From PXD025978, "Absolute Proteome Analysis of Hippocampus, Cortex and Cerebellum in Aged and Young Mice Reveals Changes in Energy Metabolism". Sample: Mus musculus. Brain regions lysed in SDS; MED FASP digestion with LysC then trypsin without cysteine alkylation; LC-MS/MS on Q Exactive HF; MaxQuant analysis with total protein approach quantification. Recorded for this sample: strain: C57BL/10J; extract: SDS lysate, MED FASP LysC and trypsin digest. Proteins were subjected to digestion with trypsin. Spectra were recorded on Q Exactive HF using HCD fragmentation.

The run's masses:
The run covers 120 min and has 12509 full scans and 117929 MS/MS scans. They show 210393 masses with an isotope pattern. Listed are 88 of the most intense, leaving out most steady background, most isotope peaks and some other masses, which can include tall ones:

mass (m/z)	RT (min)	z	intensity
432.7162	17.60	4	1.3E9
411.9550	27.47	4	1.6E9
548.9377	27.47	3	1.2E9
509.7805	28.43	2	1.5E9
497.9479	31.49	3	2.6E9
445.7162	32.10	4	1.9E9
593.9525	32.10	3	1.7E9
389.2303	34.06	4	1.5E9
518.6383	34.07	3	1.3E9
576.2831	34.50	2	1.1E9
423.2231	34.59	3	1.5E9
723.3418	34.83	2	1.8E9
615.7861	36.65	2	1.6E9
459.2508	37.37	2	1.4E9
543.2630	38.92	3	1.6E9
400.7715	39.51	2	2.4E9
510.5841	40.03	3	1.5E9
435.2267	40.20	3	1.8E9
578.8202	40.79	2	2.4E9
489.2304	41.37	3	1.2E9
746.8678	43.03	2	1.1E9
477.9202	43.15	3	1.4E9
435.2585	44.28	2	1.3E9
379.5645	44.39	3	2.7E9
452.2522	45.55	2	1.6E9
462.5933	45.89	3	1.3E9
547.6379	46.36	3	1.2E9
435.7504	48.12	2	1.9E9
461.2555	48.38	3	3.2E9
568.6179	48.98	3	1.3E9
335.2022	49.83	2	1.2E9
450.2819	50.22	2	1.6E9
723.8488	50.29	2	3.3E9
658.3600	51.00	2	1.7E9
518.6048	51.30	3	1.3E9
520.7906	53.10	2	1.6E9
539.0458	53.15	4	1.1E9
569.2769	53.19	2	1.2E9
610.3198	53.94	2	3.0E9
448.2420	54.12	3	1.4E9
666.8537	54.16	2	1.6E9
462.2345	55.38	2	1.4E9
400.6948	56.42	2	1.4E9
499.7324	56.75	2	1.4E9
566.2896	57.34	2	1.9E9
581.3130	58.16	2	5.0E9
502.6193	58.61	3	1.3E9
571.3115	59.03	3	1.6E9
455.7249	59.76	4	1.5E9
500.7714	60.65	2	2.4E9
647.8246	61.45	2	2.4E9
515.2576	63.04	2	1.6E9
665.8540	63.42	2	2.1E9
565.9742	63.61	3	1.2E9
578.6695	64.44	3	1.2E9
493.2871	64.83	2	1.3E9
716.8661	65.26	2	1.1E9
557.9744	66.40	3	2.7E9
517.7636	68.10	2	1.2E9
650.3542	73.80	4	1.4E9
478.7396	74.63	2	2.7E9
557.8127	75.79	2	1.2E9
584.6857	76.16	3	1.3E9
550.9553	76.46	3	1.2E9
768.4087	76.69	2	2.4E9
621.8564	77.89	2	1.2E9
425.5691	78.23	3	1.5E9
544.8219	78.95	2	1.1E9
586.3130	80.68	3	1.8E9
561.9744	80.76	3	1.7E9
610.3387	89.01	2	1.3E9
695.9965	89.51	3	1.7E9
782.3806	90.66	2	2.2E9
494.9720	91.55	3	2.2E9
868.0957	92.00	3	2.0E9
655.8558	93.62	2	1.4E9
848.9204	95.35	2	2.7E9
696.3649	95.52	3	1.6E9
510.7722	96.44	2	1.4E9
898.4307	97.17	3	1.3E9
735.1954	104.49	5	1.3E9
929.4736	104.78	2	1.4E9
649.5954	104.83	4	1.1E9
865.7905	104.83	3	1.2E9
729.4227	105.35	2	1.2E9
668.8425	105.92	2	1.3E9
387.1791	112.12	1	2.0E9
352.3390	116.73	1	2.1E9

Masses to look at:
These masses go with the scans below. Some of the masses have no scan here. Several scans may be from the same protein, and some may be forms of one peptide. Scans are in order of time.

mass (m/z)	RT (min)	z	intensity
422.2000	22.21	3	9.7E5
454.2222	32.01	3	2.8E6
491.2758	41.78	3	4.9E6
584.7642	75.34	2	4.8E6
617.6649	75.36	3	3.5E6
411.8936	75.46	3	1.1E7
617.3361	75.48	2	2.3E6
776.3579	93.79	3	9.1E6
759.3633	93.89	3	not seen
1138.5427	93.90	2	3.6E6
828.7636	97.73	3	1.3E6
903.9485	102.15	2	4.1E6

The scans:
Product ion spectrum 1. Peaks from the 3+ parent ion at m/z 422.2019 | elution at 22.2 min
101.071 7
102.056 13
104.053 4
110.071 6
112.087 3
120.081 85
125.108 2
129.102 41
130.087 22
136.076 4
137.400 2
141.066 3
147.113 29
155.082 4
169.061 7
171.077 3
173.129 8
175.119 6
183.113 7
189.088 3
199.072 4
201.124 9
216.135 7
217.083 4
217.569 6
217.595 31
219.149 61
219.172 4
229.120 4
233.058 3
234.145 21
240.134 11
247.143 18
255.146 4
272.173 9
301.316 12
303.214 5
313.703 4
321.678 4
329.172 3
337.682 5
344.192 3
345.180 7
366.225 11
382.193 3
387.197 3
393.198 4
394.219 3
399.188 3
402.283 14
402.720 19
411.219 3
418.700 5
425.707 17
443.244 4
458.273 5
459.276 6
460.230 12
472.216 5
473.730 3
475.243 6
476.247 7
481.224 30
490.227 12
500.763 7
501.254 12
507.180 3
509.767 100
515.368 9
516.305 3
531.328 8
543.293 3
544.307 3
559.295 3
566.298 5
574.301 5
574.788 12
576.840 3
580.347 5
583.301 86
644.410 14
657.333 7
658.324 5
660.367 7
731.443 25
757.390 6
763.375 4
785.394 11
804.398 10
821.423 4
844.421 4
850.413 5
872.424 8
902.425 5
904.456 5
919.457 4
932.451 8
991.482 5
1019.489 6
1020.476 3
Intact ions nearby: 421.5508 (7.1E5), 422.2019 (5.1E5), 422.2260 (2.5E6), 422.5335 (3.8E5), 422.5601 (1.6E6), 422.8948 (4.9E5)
Fragment assignments: 147.11 y1 +K, 303.21 y2 +R, 402.28 y3 +V, 531.33 y4 +E, 660.37 y5 +E, 763.38 y6 +C, 382.19 y6++, 850.41 y7 +S, 425.71 y7++, 490.23 y8++ +E, 129.10 y1-H2O, 130.09 y1-NH3, 321.68 y5-H2O++, 481.22 y8-H2O++, 169.06 b2-H2O, 102.06 a1, 112.09 imm. R-NH3
Interpretation: EGVESCEEVRK (prob. 90%)
Source protein: Glypican-5 (Gpc5, Q8CAL5)

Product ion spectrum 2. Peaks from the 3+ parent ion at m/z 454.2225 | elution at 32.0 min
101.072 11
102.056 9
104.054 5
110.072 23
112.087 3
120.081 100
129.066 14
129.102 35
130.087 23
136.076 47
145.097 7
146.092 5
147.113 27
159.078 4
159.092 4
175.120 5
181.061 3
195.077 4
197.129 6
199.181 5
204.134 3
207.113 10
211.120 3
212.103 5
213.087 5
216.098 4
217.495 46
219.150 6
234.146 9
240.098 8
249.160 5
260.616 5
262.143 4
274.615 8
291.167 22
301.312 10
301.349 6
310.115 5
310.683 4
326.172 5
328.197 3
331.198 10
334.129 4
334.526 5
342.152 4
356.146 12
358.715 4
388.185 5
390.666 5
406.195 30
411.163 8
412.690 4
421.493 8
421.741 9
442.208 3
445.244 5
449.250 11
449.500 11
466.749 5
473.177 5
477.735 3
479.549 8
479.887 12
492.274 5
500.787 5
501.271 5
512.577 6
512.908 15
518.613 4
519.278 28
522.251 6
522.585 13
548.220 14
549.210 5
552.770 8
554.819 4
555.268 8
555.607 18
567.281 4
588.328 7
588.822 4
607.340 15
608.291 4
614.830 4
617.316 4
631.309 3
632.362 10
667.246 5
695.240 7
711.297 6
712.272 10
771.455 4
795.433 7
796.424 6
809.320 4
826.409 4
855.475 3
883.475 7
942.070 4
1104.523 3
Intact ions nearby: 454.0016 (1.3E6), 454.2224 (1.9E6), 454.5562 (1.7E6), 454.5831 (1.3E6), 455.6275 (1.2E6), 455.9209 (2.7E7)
Fragment assignments: 147.11 y1 +K, 234.15 y2 +S, 291.17 y3 +G, 406.20 y4 +N(deam), 519.28 y5 +L, 632.36 y6 +I, 795.43 y7 +Y, 466.75 y8++ +H, 1104.52 y10 +GD, 552.77 y10++, 129.10 y1-H2O, 130.09 y1-NH3, 388.19 y4-H2O, 501.27 y5-H2O, 608.29 y11-NH3++, 240.10 b2-NH3, 411.16 b4-H2O, 548.22 b5-H2O, 549.21 b5-NH3, 274.62 b5-H2O++, 712.27 b6-NH3, 356.15 b6-H2O++, 412.69 b7-H2O++, 101.07 a1, 310.12 int(GDH), 473.18 int(GDHY), 110.07 imm. H, 136.08 imm. Y
Interpretation: QQGDHYILN(deam)GSK (prob. 99%)
Source protein: Isobutyryl-CoA dehydrogenase, mitochondrial (Acad8, Q9D7B6)

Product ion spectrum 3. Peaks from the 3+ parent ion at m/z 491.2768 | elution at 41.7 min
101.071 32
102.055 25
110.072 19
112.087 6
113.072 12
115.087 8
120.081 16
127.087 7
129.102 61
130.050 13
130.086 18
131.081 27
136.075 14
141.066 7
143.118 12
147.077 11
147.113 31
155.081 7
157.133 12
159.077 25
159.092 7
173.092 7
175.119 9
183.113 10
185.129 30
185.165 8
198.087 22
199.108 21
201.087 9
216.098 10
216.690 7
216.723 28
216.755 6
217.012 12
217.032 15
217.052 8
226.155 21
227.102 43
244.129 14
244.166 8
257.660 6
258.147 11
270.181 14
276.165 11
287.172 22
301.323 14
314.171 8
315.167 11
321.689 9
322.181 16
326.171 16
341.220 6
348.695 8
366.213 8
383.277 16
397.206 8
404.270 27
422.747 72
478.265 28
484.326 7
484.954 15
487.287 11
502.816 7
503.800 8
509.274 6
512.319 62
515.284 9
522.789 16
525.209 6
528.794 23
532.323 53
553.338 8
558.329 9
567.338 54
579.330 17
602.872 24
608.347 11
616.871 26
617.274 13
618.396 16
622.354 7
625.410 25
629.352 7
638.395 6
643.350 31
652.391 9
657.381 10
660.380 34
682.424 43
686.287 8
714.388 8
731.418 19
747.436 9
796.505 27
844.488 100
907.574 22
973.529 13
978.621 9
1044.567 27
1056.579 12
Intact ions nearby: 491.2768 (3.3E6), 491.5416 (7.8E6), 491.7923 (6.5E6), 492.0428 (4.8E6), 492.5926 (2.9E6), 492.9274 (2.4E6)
Fragment assignments: 147.11 y1 +K, 618.40 y5, 747.44 y6 +E, 844.49 y7 +P, 422.75 y7++, 973.53 y8 +E, 1044.57 y9 +A, 522.79 y9++, 579.33 y10++ +I, 657.38 y12++ +GV, 159.08 b2 +AS, 216.10 b3 +G, 315.17 b4 +V, 129.10 y1-H2O, 130.09 y1-NH3, 478.27 y8-H2O++, 141.07 b2-H2O, 198.09 b3-H2O, 131.08 a2, 287.17 a4, 244.13 int(SGV), 270.18 int(GVI), 314.17 int(IAE), 341.22 int(GVIA), 102.06 imm. E, 112.09 imm. R-NH3
Interpretation: ASGVIAEPETTRIK (prob. 99%)
Source protein: Protein phosphatase Mn(2+)-dependent 1K (Ppm1k, Q8BXN7)
Further peaks fit a co-eluting peptide: RLLELGPKPEVAQQTRK (4+), giving 383.28 b3, 512.32 b4, 532.32 y4, 660.38 y5, 682.42 b6, 731.42 y6, 907.57 b8, 1056.58 y9

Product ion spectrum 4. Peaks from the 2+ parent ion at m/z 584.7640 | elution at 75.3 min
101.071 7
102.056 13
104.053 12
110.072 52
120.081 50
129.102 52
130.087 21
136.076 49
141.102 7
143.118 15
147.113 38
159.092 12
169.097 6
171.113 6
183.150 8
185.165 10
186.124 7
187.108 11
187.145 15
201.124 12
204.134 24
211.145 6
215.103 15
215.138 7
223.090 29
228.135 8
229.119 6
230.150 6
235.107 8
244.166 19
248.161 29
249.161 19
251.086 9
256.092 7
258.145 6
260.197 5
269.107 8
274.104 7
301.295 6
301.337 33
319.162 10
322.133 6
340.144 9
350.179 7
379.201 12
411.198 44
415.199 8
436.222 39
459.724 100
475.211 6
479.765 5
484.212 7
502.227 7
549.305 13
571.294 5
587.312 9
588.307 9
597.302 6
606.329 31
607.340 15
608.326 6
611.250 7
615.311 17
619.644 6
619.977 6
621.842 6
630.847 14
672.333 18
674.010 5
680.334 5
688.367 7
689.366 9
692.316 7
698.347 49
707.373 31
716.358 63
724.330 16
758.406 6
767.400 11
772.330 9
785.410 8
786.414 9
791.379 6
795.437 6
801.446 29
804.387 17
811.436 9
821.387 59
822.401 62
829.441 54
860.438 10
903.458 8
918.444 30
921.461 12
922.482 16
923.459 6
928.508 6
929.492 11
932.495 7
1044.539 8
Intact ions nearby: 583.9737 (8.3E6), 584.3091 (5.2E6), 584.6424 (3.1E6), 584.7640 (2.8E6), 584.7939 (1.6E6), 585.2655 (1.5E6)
Fragment assignments: 147.11 y1 +K, 611.25 y5, 724.33 y6 +L, 821.39 y7 +P, 411.20 y7++, 918.44 y8 +P, 459.72 y8++, 251.09 b2 +FC, 129.10 y1-H2O, 130.09 y1-NH3, 258.15 y2-H2O, 502.23 y9-H2O++, 223.09 a2, 415.20 int(PLCT), 102.06 imm. E, 104.05 imm. M, 120.08 imm. F
Interpretation: FCPPLCTMEK (prob. 99%)
Source protein: Isobutyryl-CoA dehydrogenase, mitochondrial (Acad8, Q9D7B6)
Further peaks fit a co-eluting peptide: QDRTLTIVDTGIGMTK (3+), giving 248.16 y2, 379.20 y3, 436.22 y4, 549.31 y5, 606.33 y6, 707.37 y7, 822.40 y8

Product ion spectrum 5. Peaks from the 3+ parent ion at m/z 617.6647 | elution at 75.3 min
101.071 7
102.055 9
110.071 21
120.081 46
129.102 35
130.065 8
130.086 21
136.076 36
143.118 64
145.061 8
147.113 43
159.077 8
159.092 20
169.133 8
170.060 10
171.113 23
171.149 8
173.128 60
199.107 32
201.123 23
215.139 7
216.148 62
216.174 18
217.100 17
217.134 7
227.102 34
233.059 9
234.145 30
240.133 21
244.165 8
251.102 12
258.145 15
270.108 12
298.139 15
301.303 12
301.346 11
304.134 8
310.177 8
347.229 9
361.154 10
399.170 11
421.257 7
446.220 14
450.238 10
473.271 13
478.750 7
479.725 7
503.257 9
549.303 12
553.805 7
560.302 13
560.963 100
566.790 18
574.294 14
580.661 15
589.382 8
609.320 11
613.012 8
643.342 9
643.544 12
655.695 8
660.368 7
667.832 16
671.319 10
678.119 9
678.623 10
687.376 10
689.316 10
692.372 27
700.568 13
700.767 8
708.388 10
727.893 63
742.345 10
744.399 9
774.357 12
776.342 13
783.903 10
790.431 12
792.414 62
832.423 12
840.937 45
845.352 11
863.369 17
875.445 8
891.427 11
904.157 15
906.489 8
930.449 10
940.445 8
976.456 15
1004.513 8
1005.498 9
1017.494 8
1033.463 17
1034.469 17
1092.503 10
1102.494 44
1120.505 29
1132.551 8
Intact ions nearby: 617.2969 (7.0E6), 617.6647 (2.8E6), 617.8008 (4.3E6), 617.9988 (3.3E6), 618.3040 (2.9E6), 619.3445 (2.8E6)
Fragment assignments: 147.11 y1 +K, 234.15 y2 +S, 347.23 y3 +L, 450.24 y4 +C, 549.30 y5 +V, 692.37 y13++, 727.89 y14++ +A, 792.41 y15++ +E, 840.94 y16++ +P, 560.96 y16+++, 171.11 b2 +GL, 129.10 y1-H2O, 130.09 y1-NH3, 783.90 y15-NH3++, 832.42 b9-NH3, 143.12 a2, 270.11 int(GPD), 298.14 int(PEA), 304.13 int(CLS), 101.07 imm. Q, 102.06 imm. E
Interpretation: GLPEAPRAGPDLQVCLSK (prob. 99%)
Source protein: Glypican-5 (Gpc5, Q8CAL5)

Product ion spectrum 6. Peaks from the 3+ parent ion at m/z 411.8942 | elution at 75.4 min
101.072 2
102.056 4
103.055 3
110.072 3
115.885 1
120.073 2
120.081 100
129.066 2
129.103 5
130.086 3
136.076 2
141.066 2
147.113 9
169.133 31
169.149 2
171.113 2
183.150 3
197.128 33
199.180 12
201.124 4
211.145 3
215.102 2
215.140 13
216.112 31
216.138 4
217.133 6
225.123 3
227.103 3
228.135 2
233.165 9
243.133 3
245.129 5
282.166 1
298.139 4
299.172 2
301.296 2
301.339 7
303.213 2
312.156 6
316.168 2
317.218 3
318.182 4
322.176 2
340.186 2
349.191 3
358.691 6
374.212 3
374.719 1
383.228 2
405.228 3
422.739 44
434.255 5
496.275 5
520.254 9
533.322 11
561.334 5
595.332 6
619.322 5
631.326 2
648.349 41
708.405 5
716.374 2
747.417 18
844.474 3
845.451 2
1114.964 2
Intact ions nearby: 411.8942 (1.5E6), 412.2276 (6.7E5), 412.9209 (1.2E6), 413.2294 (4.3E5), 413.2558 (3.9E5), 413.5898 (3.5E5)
Fragment assignments: 147.11 y1 +K, 303.21 y2 +R, 434.26 y3 +M, 533.32 y4 +V, 648.35 y5 +D, 747.42 y6 +V, 374.21 y6++, 844.47 y7 +P, 422.74 y7++, 496.28 y8++ +F, 243.13 b2 +EL, 129.10 y1-H2O, 130.09 y1-NH3, 631.33 y5-NH3, 316.17 y5-NH3++, 225.12 b2-H2O, 102.06 a1, 215.14 a2, 169.13 int(PV-CO), 197.13 int(PV), 215.10 int(VD), 217.13 int(FP-CO), 245.13 int(FP), 312.16 int(PVD), 120.08 imm. F
Interpretation: ELFPVDVMRK (prob. 99%)
Source protein: Isobutyryl-CoA dehydrogenase, mitochondrial (Acad8, Q9D7B6)

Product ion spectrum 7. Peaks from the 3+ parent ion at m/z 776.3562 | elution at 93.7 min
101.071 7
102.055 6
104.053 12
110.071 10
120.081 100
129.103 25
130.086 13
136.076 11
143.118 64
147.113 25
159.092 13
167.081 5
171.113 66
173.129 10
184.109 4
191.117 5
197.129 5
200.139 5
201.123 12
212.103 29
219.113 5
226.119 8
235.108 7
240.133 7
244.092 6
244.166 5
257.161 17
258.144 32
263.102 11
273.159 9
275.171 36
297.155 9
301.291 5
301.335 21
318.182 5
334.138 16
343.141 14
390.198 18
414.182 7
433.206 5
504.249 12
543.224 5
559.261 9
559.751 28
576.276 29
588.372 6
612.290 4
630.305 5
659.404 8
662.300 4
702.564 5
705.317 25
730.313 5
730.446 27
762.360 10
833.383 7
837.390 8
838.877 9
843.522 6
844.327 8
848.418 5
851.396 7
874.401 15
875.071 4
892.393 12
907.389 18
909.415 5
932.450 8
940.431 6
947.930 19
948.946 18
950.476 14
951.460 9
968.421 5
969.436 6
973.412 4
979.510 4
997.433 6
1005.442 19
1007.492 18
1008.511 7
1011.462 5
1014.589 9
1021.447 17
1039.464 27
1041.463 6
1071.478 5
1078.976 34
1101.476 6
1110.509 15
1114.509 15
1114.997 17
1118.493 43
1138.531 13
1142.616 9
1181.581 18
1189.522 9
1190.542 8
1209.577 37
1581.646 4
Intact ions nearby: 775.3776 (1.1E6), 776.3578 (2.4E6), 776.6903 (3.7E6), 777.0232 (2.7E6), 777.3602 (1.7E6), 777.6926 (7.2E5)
Fragment assignments: 147.11 y1 +K, 275.17 y2 +Q, 390.20 y3 +D, 576.28 y4 +W, 705.32 y5 +E, 907.39 y7 +MA, 1021.45 y8 +N, 1118.49 y9 +P, 559.75 y9++, 1189.52 y10 +A, 838.88 y14++, 874.40 y15++ +A, 947.93 y16++ +F, 1005.44 y17++ +D, 1078.98 y18++ +F, 1114.51 y19++ +A, 171.11 b2 +VA, 318.18 b3 +F, 433.21 b4 +D, 1007.49 b9, 504.25 b9++, 1138.53 b10 +M, 1209.58 b11 +A, 969.44 b17++, 129.10 y1-H2O, 130.09 y1-NH3, 257.16 y2-H2O, 258.14 y2-NH3, 1101.48 y9-NH3, 143.12 a2, 1181.58 a11, 184.11 int(PN-CO), 191.12 int(AF-CO), 212.10 int(PN), 219.11 int(AF), 235.11 int(FD-CO), 244.09 int(DQ), 263.10 int(FD), 334.14 int(AFD), 343.14 int(PNM), 414.18 int(MAPN), 543.22 int(PNMAE), 101.07 imm. Q, 102.06 imm. E, 104.05 imm. M, 120.08 imm. F, 159.09 imm. W
Interpretation: VAFDFAAREMAPNMAEWDQK (prob. 99%)
Source protein: Isobutyryl-CoA dehydrogenase, mitochondrial (Acad8, Q9D7B6)

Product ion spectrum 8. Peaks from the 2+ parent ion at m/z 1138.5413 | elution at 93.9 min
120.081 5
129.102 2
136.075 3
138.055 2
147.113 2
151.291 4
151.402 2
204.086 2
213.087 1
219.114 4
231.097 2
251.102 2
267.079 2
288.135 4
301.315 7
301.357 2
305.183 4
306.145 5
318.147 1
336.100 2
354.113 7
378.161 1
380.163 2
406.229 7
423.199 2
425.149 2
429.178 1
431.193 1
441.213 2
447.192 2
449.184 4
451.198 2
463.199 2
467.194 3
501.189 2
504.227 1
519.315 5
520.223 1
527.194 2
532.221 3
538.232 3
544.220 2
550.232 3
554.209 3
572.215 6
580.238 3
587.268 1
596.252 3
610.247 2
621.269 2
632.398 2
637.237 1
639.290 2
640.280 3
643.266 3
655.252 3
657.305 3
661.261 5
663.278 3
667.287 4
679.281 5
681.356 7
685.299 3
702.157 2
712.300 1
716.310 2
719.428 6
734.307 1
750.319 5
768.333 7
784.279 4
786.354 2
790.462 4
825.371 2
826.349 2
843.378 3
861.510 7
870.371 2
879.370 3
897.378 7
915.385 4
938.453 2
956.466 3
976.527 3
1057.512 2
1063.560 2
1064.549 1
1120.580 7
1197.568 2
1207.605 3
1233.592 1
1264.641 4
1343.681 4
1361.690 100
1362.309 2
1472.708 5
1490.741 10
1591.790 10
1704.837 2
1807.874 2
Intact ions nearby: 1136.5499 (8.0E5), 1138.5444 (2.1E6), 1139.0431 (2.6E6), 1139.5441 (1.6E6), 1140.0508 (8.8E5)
Fragment assignments: 147.11 y1 +K, 305.18 y3 +SA, 406.23 y4 +T, 519.32 y5 +L, 632.40 y6 +L, 719.43 y7 +S, 790.46 y8 +A, 861.51 y9 +A, 976.53 y10 +D, 1063.56 y11 +S, 1120.58 y12 +G, 1207.61 y13 +S, 1264.64 y14 +G, 1361.69 y15 +P, 681.36 y15++, 1490.74 y16 +E, 1591.79 y17 +T, 1704.84 y18 +L, 1807.87 y19 +C, 219.11 b2 +FA, 306.15 b3 +S, 572.22 b5 +YC, 685.30 b6 +L, 786.35 b7 +T, 915.39 b8 +E, 129.10 y1-H2O, 1343.68 y15-H2O, 1472.71 y16-H2O, 288.14 b3-H2O, 451.20 b4-H2O, 554.21 b5-H2O, 667.29 b6-H2O, 768.33 b7-H2O, 897.38 b8-H2O, 544.22 a5, 657.31 a6, 213.09 int(TE-H2O), 231.10 int(TE), 251.10 int(SY), 267.08 int(YC), 318.15 int(CLT), 336.10 int(SYC-H2O), 354.11 int(SYC), 380.16 int(YCL), 425.15 int(ASYC), 447.19 int(CLTE), 467.19 int(SYCL), 120.08 imm. F, 136.08 imm. Y
Interpretation: FASYCLTEPGSGSDAASLLTSAK (prob. 99%)
Source protein: Isobutyryl-CoA dehydrogenase, mitochondrial (Acad8, Q9D7B6)

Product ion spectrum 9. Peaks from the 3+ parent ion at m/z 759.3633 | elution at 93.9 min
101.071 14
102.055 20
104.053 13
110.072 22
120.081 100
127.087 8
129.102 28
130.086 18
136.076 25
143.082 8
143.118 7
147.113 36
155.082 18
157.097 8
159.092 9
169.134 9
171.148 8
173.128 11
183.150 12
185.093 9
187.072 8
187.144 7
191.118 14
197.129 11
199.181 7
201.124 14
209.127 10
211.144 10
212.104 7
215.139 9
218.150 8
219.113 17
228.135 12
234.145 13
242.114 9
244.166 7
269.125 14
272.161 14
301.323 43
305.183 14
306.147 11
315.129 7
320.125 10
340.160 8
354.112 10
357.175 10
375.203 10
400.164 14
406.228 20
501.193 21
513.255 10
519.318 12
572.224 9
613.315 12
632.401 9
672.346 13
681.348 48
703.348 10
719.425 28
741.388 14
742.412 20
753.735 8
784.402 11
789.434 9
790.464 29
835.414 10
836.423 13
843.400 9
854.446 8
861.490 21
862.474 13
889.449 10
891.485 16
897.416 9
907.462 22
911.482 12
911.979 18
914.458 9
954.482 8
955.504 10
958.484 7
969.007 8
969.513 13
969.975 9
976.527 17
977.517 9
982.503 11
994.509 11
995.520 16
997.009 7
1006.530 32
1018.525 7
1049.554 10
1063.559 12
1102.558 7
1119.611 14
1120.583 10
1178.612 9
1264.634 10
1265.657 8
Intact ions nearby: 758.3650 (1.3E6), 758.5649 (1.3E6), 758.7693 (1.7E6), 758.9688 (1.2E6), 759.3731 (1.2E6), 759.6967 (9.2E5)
Same neutral mass as scan 8, in a different charge state and at about the same time. Recurring here: scan 8's y7, y8, y9, y10, y11, y12, y14 and y15++.
Fragment assignments: 147.11 y1 +K, 218.15 y2 +A, 305.18 y3 +S, 406.23 y4 +T, 519.32 y5 +L, 632.40 y6 +L, 719.43 y7 +S, 790.46 y8 +A, 861.49 y9 +A, 976.53 y10 +D, 1063.56 y11 +S, 1120.58 y12 +G, 1264.63 y14 +GS, 681.35 y15++ +P, 219.11 b2 +FA, 306.15 b3 +S, 572.22 b5 +YC, 129.10 y1-H2O, 130.09 y1-NH3, 201.12 y2-NH3, 1102.56 y12-H2O, 672.35 y15-H2O++, 191.12 a2, 242.11 int(PGS), 272.16 int(ASL), 354.11 int(SYC), 501.19 int(PGSGSD), 102.06 imm. E, 120.08 imm. F, 136.08 imm. Y
Interpretation: FASYCLTEPGSGSDAASLLTSAK (prob. 99%)
Source protein: Isobutyryl-CoA dehydrogenase, mitochondrial (Acad8, Q9D7B6)

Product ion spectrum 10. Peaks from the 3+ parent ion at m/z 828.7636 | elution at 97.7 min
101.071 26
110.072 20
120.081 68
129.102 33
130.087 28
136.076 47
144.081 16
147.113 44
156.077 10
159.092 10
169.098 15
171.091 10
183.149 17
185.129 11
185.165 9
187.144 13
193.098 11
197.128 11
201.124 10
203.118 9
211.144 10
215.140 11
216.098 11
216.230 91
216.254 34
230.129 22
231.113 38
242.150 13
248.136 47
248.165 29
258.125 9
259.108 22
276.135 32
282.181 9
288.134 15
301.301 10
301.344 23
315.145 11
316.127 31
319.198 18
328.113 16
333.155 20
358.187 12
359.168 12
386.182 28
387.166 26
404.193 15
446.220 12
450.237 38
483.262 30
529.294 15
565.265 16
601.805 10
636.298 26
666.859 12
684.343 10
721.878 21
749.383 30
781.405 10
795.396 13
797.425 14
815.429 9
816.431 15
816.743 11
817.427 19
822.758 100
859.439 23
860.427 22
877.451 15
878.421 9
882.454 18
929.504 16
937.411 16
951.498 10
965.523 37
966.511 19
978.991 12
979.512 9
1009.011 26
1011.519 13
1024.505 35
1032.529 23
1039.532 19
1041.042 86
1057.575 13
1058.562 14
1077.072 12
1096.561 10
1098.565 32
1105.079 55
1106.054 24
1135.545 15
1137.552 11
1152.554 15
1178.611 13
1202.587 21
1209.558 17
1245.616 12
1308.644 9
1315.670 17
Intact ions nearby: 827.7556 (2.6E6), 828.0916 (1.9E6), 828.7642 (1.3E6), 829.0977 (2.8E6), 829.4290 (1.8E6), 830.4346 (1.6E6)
Fragment assignments: 147.11 y1 +K, 248.17 y2 +T, 319.20 y3 +A, 450.24 y4 +M, 565.27 y5 +D, 636.30 y6 +A, 749.38 y7 +L, 877.45 y8 +Q, 1024.51 y9 +F, 1152.55 y10 +Q, 1041.04 y18++, 1105.08 y20++ +GA, 1178.61 y21++ +F, 276.14 b2 +QF, 333.16 b3 +G, 404.19 b4 +A, 666.86 b12++, 129.10 y1-H2O, 130.09 y1-NH3, 859.44 y8-H2O, 860.43 y8-NH3, 1135.55 y10-NH3, 1032.53 y18-NH3++, 1096.56 y20-NH3++, 258.13 b2-H2O, 259.11 b2-NH3, 315.15 b3-H2O, 316.13 b3-NH3, 386.18 b4-H2O, 387.17 b4-NH3, 1039.53 b10-NH3, 1202.59 b11-NH3, 601.81 b11-NH3++, 1315.67 b12-NH3, 721.88 b13-H2O++, 951.50 b17-H2O++, 1009.01 b18-H2O++, 101.07 a1, 248.14 a2, 822.76 p-H2O+++, 169.10 int(AP), 183.15 int(PL-CO), 185.13 int(LA), 211.14 int(PL), 216.10 int(SQ), 242.15 int(LQ), 282.18 int(APL), 120.08 imm. F, 136.08 imm. Y
Interpretation: QFGAPLARSQYLQFQLADMATK (prob. 99%)
Source protein: Isobutyryl-CoA dehydrogenase, mitochondrial (Acad8, Q9D7B6)

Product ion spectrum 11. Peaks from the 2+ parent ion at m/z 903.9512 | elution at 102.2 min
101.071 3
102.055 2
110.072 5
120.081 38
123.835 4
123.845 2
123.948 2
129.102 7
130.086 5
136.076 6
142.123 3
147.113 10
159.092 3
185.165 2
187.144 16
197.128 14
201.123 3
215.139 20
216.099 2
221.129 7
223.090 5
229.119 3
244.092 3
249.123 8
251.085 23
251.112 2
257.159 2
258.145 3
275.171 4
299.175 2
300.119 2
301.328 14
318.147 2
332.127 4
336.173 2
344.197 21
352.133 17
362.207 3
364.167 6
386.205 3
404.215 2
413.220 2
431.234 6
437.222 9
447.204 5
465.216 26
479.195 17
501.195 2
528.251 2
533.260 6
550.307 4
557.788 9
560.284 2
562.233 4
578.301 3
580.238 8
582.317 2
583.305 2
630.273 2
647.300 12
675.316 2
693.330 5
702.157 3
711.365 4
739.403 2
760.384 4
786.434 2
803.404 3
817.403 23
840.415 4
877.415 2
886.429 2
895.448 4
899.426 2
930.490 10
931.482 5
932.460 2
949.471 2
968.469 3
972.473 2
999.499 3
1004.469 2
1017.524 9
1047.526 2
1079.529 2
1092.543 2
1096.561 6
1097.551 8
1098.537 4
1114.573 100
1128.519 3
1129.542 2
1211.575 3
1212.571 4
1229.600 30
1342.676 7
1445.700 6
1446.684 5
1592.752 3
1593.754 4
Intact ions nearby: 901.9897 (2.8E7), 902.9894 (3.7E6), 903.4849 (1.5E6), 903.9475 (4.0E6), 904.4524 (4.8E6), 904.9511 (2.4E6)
Fragment assignments: 147.11 y1 +K, 275.17 y2 +Q, 404.22 y3 +E, 533.26 y4 +E, 647.30 y5 +N, 760.38 y6 +L, 817.40 y7 +G, 930.49 y8 +L, 1017.52 y9 +S, 1114.57 y10 +P, 557.79 y10++, 1229.60 y11 +D, 1342.68 y12 +I, 1445.70 y13 +C, 1592.75 y14 +F, 215.14 b2 +IT, 362.21 b3 +F, 465.22 b4 +C, 578.30 b5 +I, 693.33 b6 +D, 877.42 b8 +PS, 1047.53 b10 +LG, 129.10 y1-H2O, 130.09 y1-NH3, 257.16 y2-H2O, 258.15 y2-NH3, 386.21 y3-H2O, 630.27 y5-NH3, 999.50 y9-H2O, 1096.56 y10-H2O, 1097.55 y10-NH3, 1212.57 y11-NH3, 197.13 b2-H2O, 344.20 b3-H2O, 447.20 b4-H2O, 560.28 b5-H2O, 675.32 b6-H2O, 187.14 a2, 437.22 a4, 550.31 a5, 201.12 int(SL), 216.10 int(NE-CO), 221.13 int(TF-CO), 223.09 int(FC-CO), 229.12 int(ID), 244.09 int(NE), 249.12 int(TF), 251.09 int(FC), 300.12 int(DPS), 332.13 int(CID), 352.13 int(TFC), 364.17 int(FCI), 479.20 int(FCID), 501.20 int(NEEQ), 101.07 imm. Q, 102.06 imm. E, 120.08 imm. F, 1593.75 y14 M+1
Interpretation: ITFCIDPSLGLNEEQK (prob. 99%)
Source protein: Isobutyryl-CoA dehydrogenase, mitochondrial (Acad8, Q9D7B6)

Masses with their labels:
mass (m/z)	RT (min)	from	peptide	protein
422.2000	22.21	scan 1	EGVESCEEVRK	Gpc5
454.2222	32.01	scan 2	QQGDHYILN(deam)GSK	Acad8
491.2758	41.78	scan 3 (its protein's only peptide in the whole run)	ASGVIAEPETTRIK	Ppm1k (rests on one peptide)
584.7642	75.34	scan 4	FCPPLCTMEK	Acad8
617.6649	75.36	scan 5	GLPEAPRAGPDLQVCLSK	Gpc5
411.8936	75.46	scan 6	ELFPVDVMRK	Acad8
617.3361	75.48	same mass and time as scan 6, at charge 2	ELFPVDVMRK	Acad8
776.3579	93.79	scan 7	VAFDFAAREMAPNMAEWDQK	Acad8
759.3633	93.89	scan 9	FASYCLTEPGSGSDAASLLTSAK	Acad8
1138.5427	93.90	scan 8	FASYCLTEPGSGSDAASLLTSAK	Acad8
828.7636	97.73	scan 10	QFGAPLARSQYLQFQLADMATK	Acad8
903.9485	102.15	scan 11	ITFCIDPSLGLNEEQK	Acad8

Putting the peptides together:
- Scans 1 and 5: 2 peptides of Glypican-5 (Gpc5, Q8CAL5). These scans cover residues 25-35 and 47-64 of its 572 residues.
- Scans 2, 4, 6, 7, 8, 9, 10 and 11: 7 peptides of Isobutyryl-CoA dehydrogenase, mitochondrial (Acad8, Q9D7B6). These scans cover residues 29-44, 49-78, 143-187 and 302-323 of its 413 residues.